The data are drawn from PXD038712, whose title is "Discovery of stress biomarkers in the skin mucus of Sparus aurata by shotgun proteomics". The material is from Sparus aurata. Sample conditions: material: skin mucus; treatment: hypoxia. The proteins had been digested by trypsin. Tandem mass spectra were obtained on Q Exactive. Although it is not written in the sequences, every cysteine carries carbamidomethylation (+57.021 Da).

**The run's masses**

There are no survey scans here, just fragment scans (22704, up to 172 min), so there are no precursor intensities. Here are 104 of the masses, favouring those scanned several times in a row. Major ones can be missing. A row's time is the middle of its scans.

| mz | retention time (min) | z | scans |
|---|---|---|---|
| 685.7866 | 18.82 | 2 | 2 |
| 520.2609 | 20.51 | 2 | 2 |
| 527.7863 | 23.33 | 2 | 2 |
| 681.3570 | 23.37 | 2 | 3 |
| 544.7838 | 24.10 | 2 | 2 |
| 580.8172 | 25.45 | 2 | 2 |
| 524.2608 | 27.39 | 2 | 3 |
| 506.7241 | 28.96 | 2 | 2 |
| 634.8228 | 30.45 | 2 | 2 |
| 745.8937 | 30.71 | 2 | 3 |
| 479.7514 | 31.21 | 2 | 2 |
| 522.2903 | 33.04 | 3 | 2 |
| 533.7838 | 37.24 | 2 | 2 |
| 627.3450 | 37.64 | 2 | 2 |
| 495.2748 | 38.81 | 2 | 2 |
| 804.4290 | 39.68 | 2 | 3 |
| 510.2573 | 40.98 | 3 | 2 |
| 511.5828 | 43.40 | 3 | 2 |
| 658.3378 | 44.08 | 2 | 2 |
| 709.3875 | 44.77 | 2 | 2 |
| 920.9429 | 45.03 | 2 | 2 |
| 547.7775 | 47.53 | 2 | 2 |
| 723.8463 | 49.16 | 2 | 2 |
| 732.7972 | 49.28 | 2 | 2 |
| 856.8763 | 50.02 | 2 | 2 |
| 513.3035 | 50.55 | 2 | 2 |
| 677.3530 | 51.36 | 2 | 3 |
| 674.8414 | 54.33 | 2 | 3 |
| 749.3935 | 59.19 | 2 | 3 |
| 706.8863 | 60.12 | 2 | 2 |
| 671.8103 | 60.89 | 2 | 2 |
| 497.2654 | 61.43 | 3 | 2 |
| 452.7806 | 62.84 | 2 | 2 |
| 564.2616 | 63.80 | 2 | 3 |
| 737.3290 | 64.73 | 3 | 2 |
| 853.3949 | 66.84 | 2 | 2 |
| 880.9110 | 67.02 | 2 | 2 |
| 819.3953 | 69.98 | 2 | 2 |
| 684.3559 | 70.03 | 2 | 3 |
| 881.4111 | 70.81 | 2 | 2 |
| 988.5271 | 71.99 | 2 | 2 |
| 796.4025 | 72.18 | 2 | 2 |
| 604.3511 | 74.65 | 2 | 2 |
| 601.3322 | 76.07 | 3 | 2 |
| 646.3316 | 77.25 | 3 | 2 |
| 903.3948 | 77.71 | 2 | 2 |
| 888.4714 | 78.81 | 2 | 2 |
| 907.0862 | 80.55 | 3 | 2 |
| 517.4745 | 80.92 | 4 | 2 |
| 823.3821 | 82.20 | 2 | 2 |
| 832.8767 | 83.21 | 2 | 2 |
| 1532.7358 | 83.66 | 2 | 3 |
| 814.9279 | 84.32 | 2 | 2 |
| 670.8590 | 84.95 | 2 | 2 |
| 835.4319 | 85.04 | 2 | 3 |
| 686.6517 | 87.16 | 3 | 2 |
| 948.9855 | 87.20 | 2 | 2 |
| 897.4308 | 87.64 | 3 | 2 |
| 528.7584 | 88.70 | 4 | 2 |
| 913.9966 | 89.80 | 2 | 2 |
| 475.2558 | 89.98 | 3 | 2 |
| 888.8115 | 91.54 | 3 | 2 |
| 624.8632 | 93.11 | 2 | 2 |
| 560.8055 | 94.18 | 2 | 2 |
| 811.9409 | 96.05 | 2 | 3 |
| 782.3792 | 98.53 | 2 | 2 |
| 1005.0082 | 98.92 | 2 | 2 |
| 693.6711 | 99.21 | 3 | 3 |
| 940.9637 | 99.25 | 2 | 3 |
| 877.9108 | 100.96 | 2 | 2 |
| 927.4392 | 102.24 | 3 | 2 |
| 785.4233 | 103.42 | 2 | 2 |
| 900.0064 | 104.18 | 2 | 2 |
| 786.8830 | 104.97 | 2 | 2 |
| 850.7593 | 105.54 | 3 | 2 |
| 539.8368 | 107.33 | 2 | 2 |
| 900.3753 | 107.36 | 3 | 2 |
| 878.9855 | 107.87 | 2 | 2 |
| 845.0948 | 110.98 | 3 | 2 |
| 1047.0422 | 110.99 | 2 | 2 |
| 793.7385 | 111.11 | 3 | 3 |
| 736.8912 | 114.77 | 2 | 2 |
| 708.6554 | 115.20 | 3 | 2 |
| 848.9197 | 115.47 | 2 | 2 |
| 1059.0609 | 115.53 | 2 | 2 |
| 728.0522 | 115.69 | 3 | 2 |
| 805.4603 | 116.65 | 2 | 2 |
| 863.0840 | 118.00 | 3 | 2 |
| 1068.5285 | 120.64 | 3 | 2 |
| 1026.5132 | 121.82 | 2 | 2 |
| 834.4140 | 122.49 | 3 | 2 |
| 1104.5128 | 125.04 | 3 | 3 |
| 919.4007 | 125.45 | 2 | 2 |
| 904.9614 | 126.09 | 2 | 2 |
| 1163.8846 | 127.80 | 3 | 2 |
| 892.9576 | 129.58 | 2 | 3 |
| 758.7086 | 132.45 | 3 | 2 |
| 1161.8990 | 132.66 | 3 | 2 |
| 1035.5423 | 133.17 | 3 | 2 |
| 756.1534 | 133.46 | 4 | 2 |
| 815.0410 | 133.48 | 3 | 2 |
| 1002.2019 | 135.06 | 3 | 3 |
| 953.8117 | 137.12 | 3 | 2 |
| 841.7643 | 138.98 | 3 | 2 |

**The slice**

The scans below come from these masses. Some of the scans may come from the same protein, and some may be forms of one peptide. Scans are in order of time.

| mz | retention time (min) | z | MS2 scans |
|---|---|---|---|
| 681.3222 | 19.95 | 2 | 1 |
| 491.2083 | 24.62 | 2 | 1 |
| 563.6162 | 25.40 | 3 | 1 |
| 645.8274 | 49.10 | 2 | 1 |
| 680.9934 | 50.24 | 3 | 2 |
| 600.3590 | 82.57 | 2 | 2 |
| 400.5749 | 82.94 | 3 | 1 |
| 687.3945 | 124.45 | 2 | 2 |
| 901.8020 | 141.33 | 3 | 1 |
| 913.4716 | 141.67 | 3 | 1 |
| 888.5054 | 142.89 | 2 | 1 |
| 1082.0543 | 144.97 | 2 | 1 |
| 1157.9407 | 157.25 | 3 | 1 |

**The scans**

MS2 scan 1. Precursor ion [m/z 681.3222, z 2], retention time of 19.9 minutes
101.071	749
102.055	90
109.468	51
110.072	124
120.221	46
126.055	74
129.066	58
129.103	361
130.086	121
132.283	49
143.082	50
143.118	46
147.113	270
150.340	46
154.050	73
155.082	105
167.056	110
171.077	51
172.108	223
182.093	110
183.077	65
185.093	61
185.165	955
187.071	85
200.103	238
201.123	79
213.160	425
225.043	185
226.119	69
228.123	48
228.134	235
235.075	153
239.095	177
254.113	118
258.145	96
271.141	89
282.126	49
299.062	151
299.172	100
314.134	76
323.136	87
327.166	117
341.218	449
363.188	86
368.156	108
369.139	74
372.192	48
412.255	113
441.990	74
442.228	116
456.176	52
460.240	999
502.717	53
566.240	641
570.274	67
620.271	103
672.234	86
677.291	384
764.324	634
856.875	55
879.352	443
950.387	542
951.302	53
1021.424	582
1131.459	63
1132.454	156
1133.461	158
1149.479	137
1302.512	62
Sequence: LVQAADSGCPSEK, probability 99%
Peak assignments: 460.240 = y4; 185.165 = a2; 101.071 = immonium Q; 566.240 = y11-H2O++; 764.324 = y7; 1021.424 = y10; 950.387 = y9; 341.218 = b3; 879.352 = y8; 213.160 = b2; 677.291 = y6; 129.103 = y1-H2O; 147.113 = y1; 200.103 = QA internal; 228.134 = VQ internal; 172.108 = QA-CO internal; 1133.461 = y11-NH3 13C; 1132.454 = y11-NH3; 1149.479 = y11; 130.086 = y1-NH3; 442.228 = y4-H2O; 412.255 = b4; 620.271 = y5; 299.172 = VQA internal; 258.145 = y2-H2O; 102.055 = immonium E; 271.141 = QAA internal; 363.188 = y3; 187.071 = AD internal; 314.134 = PSE internal; 185.093 = PS internal; 143.082 = AA internal

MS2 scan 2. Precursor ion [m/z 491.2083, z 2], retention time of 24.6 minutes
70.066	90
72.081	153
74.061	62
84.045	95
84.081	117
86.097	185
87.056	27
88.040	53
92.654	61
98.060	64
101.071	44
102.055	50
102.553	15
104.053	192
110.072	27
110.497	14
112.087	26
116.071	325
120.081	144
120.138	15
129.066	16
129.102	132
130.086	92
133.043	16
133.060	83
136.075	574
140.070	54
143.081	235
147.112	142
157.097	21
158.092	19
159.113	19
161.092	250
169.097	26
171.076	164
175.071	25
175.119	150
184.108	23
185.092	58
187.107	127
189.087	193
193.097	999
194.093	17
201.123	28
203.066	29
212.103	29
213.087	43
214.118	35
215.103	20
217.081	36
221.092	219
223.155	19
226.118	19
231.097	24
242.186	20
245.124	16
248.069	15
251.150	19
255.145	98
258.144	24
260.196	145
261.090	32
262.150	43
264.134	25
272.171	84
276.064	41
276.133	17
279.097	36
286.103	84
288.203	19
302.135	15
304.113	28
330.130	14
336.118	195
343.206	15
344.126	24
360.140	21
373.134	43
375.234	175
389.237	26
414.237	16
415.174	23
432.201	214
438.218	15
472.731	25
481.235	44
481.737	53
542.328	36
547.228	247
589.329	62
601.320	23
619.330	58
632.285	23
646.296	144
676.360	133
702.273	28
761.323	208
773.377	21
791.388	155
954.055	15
Sequence: GYDVDCPR, probability 99%
Peak assignments: 193.097 = a2; 136.075 = immonium Y; 547.228 = y4; 221.092 = b2; 432.201 = y3; 761.323 = y6; 336.118 = b3; 72.081 = immonium V; 175.119 = y1; 646.296 = y5; 187.107 = DV-CO internal; 255.145 = y2-NH3; 70.066 = immonium P; 272.171 = y2; 88.040 = immonium D; 276.064 = DC internal; 279.097 = YD internal; 112.087 = immonium R-NH3; 415.174 = y3-NH3; 215.103 = DV internal; 158.092 = y1-NH3; 133.043 = immonium C(cam); 248.069 = DC-CO internal; 330.130 = DVD internal

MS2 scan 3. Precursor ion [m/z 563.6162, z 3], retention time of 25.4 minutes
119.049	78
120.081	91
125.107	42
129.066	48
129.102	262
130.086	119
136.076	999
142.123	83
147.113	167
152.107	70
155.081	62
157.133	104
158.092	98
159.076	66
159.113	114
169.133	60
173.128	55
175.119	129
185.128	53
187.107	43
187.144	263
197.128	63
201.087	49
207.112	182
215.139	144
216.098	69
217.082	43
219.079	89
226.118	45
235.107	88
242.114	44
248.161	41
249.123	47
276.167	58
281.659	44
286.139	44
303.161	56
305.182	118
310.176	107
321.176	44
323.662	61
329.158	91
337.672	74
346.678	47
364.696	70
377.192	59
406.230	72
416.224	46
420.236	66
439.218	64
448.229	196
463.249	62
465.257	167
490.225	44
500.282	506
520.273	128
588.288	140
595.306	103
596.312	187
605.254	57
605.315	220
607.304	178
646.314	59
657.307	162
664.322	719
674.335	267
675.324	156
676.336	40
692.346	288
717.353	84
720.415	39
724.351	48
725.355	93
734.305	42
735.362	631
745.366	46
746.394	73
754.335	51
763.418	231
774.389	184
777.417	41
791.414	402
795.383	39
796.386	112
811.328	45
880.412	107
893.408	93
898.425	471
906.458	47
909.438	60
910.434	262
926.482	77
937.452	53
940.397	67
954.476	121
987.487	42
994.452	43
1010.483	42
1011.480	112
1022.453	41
Sequence: RGYAR[Deamidated]SVYAGSGGTGTK, probability 90%
Peak assignments: 136.076 = immonium Y; 664.322 = y8; 735.362 = y9; 898.425 = y10; 791.414 = b7; 692.346 = b6; 674.335 = b6-H2O; 129.102 = y1-H2O; 763.418 = a7; 605.315 = b5; 448.229 = b4; 774.389 = b7-NH3; 207.112 = YA-CO internal; 607.304 = y7; 147.113 = y1; 675.324 = b6-NH3; 588.288 = b5-NH3; 520.273 = y6; 954.476 = b8; 130.086 = y1-NH3; 305.182 = y3; 159.113 = SV-CO internal; 880.412 = y10-H2O; 235.107 = YA internal; 717.353 = y9-H2O; 926.482 = a8; 337.672 = b6-H2O++; 406.230 = y4; 216.098 = AGS internal; 159.076 = GT internal; 420.236 = a4; 463.249 = y5; 323.662 = y8-H2O++; 646.314 = y8-H2O; 377.192 = b3; 303.161 = b5++; 937.452 = b8-NH3; 129.066 = AG internal; 346.678 = b6++; 187.107 = SV internal; 248.161 = y2

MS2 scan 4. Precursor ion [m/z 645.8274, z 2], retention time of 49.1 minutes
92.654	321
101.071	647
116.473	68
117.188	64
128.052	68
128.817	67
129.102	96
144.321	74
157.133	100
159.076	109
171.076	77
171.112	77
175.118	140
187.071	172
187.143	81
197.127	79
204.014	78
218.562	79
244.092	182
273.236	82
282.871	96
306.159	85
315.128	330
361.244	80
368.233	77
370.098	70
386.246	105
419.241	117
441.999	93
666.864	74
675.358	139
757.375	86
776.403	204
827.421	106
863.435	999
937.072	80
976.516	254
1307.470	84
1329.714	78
Sequence: ADQISTQQLMR, probability 99%
Peak assignments: 863.435 = y7; 101.071 = immonium Q; 315.128 = b3; 976.516 = y8; 776.403 = y6; 244.092 = DQ internal; 187.071 = b2; 175.118 = y1; 675.358 = y5; 419.241 = y3; 159.076 = a2; 306.159 = y2

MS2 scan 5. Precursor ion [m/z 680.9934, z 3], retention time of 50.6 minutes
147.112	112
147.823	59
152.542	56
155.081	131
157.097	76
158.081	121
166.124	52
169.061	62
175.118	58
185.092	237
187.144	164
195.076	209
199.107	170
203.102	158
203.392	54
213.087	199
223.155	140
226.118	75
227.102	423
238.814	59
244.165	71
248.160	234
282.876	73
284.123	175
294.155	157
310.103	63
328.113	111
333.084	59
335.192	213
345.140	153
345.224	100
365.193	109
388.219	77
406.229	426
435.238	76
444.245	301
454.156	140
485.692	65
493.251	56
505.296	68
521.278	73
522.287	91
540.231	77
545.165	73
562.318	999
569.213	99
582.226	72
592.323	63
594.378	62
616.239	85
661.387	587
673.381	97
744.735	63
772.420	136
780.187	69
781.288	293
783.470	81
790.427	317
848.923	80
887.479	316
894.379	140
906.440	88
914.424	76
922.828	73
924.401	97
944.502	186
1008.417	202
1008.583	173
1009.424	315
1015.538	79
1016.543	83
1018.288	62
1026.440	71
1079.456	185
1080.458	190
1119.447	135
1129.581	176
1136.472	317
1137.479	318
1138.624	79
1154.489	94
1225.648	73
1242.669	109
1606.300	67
Sequence: ETDCGVHINAGPEVGVASTK, probability 99%
Peak assignments: 562.318 = y6; 661.387 = y7; 406.229 = y4; 227.102 = PE internal; 1137.479 = b11-H2O 13C; 1136.472 = b11-H2O; 790.427 = y8; 887.479 = y9; 444.245 = y9++; 781.288 = b7-H2O; 248.160 = y2; 335.192 = y3; 1008.417 = b9-H2O; 213.087 = b2-H2O; 1080.458 = b10-H2O 13C; 944.502 = y10; 1079.456 = b10-H2O; 1129.581 = y12; 284.123 = GPE internal; 199.107 = PE-CO internal; 203.102 = a2; 294.155 = GVH internal; 894.379 = b8-H2O; 772.420 = y8-H2O; 155.081 = GP internal; 147.112 = y1; 328.113 = b3-H2O; 1242.669 = y13; 365.193 = HIN internal; 1154.489 = b11; 1016.543 = y11 13C; 1015.538 = y11; 388.219 = y4-H2O; 540.231 = b10-H2O++; 157.097 = GV internal; 435.238 = y9-H2O++; 226.118 = AGP internal; 545.165 = b5-H2O; 1225.648 = y13-NH3; 505.296 = y5; 333.084 = DCG internal

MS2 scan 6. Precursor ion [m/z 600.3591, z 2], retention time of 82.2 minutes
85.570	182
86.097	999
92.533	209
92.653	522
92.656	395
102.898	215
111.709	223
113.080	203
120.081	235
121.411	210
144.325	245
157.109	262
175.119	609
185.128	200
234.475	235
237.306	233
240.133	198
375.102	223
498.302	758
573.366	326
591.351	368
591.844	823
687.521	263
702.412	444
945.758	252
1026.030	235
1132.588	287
Sequence: RLLDELTLAR, probability 90%
Peak assignments: 86.097 = immonium L/I; 591.844 = precursor-NH3++; 498.302 = b4; 175.119 = y1; 702.412 = y6; 591.351 = precursor-H2O++; 573.366 = y5; 157.109 = y1-H2O; 185.128 = LA internal

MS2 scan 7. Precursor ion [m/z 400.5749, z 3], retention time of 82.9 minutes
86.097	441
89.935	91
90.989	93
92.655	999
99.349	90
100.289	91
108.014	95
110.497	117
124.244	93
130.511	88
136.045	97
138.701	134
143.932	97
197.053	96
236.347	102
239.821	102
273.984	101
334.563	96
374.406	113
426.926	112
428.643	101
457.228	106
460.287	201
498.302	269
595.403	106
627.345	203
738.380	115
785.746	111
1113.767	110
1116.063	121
Sequence: RLLDELTLAR, probability 90%
Peak assignments: 86.097 = immonium L/I; 498.302 = b4; 627.345 = b5; 460.287 = y4

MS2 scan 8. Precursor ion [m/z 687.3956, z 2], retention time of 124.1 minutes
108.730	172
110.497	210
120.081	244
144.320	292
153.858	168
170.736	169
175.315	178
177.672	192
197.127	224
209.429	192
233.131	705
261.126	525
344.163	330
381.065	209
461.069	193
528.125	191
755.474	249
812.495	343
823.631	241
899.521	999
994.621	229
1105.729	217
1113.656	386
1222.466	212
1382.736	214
Sequence: M[Oxidation]LTLSGPLSIIGR, probability 90%
Peak assignments: 899.521 = y9; 233.131 = a2; 261.126 = b2; 1113.656 = y11; 812.495 = y8; 344.163 = b3-H2O; 755.474 = y7; 197.127 = b2-CH4SO

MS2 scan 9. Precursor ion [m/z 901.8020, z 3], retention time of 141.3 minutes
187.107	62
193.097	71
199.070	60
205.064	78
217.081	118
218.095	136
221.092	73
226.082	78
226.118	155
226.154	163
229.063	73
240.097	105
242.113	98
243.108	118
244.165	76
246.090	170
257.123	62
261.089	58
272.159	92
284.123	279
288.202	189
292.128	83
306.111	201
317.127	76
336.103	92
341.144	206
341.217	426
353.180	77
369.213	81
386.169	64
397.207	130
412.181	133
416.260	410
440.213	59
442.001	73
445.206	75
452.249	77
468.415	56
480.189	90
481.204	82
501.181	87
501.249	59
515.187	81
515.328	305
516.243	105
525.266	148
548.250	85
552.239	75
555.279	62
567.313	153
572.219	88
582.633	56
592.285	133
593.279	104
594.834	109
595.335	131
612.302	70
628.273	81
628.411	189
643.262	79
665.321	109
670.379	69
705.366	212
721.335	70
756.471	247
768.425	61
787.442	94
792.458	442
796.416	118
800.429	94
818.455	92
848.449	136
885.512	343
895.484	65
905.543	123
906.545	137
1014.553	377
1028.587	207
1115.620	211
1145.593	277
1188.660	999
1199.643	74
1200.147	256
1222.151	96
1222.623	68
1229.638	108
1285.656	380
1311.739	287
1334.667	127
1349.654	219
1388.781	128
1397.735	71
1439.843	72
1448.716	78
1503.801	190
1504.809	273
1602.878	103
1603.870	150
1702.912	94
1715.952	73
Sequence: SAM[Oxidation]PQDALSALVDSLPADIPKPEPPK, probability 90%
Peak assignments: 1188.660 = y11; 792.458 = y7; 341.217 = y3; 284.123 = PAD internal; 1504.809 = y14 13C; 341.144 = PQD internal; 306.111 = b3; 1503.801 = y14; 226.154 = y2-H2O; 567.313 = y5; 1603.870 = y15 13C; 525.266 = PQDAL internal; 906.545 = y8 13C; 412.181 = PQDA internal; 595.335 = y11++ 13C; 397.207 = LPAD internal; 1388.781 = y13; 905.543 = y8; 594.834 = y11++; 1602.878 = y15; 242.113 = b3-CH4SO; 272.159 = ALS internal; 369.213 = SLPA internal; 452.249 = y4-H2O; 244.165 = y2; 1199.643 = y23++; 1715.952 = y16
Apparently also in the isolation window: YGMQLAGYQNQVGM[Oxidation]MEEQLVQLR, charge 3, m/z 901.43; its peaks: 221.092 = b2; 288.202 = y2; 416.260 = y3; 480.189 = b4; 515.328 = y4; 628.411 = y5; 721.335 = b7; 756.471 = y6; 885.512 = y7; 1014.553 = y8; 1145.593 = y9; 1349.654 = y11; 1448.716 = y12

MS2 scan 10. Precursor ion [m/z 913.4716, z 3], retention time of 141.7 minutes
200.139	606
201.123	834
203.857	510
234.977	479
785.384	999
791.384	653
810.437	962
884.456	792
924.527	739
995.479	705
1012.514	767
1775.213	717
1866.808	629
Sequence: DLKPENLLIDNQGYIQVTDFGFAK, probability 60%
Peak assignments: 785.384 = y7; 810.437 = b7; 201.123 = a2; 884.456 = y8; 1012.514 = y9; 995.479 = y9-NH3; 200.139 = y2-H2O

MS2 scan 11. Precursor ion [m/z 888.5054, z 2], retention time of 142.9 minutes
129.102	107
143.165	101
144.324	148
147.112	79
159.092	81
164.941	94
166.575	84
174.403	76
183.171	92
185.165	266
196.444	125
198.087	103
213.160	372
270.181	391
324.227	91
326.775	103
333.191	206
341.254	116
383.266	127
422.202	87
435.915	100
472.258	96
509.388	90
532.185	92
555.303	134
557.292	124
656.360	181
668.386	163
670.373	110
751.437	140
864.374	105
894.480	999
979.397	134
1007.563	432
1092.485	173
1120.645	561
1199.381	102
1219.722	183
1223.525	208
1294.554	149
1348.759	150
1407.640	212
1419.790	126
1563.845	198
Sequence: LVGSAEVLLPELPWPR, probability 99%
Peak assignments: 894.480 = y7; 1120.645 = y9; 1007.563 = y8; 270.181 = b3; 213.160 = b2; 185.165 = a2; 1563.845 = y14; 1219.722 = y10; 656.360 = b7; 668.386 = y5; 1348.759 = y11; 751.437 = b8-H2O; 555.303 = y4; 1419.790 = y12; 557.292 = b6; 324.227 = LLP internal; 159.092 = immonium W
Apparently also in the isolation window: VLGVLAMIDEGETDWK, charge 2, m/z 888.45; its peaks: 147.112 = y1; 333.191 = y2; 864.374 = y7; 979.397 = y8; 1092.485 = y9; 1223.525 = y10; 1294.554 = y11; 1407.640 = y12

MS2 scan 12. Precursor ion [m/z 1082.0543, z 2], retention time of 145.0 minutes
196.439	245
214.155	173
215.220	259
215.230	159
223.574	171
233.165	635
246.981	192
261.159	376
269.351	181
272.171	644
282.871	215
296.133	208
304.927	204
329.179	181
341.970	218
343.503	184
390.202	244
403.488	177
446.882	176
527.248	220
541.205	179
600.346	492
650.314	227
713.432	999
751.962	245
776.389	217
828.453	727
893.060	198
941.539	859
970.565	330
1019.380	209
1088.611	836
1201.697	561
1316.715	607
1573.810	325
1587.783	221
Sequence: LFEAEEQDLFLDIQSLPR, probability 99%
Peak assignments: 713.432 = y6; 941.539 = y8; 1088.611 = y9; 828.453 = y7; 272.171 = y2; 233.165 = a2; 1316.715 = y11; 1201.697 = y10; 600.346 = y5; 261.159 = b2; 1573.810 = y13; 390.202 = b3; 329.179 = IQS internal

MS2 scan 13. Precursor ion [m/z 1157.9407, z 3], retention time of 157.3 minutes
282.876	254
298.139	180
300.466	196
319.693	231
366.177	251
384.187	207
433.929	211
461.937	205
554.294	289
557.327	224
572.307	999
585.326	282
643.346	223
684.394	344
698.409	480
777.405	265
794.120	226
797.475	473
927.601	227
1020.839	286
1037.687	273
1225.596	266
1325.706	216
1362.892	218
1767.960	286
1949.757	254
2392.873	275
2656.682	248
Sequence: GLLDSVIVPVQGIVNNAATYLGISDSSSGAPQSAGI via the M+1 peak, probability 55%
Peak assignments: 572.307 = y6; 698.409 = b7; 797.475 = b8; 554.294 = y6-H2O; 585.326 = b6; 557.327 = a6; 643.346 = y7; 384.187 = APQS internal

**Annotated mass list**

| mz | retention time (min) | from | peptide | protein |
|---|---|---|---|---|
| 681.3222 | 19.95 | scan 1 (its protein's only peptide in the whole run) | LVQAADSGCPSEK | HID1 (rests on one peptide) |
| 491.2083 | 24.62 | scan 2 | GYDVDCPR | GFPT1 |
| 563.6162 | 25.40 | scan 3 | RGYAR[Deamidated]SVYAGSGGTGTK | krt94 (or a close relative) |
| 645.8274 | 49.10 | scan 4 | ADQISTQQLMR | EHD1 |
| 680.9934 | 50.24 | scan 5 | ETDCGVHINAGPEVGVASTK | GFPT1 |
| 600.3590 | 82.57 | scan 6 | RLLDELTLAR | krt94 (or a close relative) |
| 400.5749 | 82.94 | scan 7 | RLLDELTLAR | krt94 (or a close relative) |
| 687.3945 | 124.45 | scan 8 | M[Oxidation]LTLSGPLSIIGR | Cu-Zn-SOD |
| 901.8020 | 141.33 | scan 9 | SAM[Oxidation]PQDALSALVDSLPADIPKPEPPK | cast |
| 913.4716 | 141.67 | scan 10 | DLKPENLLIDNQGYIQVTDFGFAK (uncertain) | prkacaa, if the peptide is right |
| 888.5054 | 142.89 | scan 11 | LVGSAEVLLPELPWPR | DPP3 |
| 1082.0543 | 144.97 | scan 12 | LFEAEEQDLFLDIQSLPR | EHD1 |
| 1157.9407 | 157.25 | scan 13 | GLLDSVIVPVQGIVNNAATYLGISDSSSGAPQSAGI via the M+1 peak (uncertain) | TMPO, if the peptide is right |

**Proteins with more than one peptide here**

- Scans 2 and 5: 2 peptides of glutamine--fructose-6-phosphate transaminase (isomerizing) (GFPT1, A0A671UJ77). These scans cover residues 458-477 and 666-673 of its 682 residues.
- Scans 3, 6 and 7: 2 peptides of Keratin 15 (krt94, A0A671TYG0). These scans cover residues 36-52 and 222-231 of its 457 residues.
- Scans 4 and 12: 2 peptides of EH domain-containing protein 1 (EHD1, A0A671WGY5). These scans cover residues 216-226 and 265-282 of its 532 residues.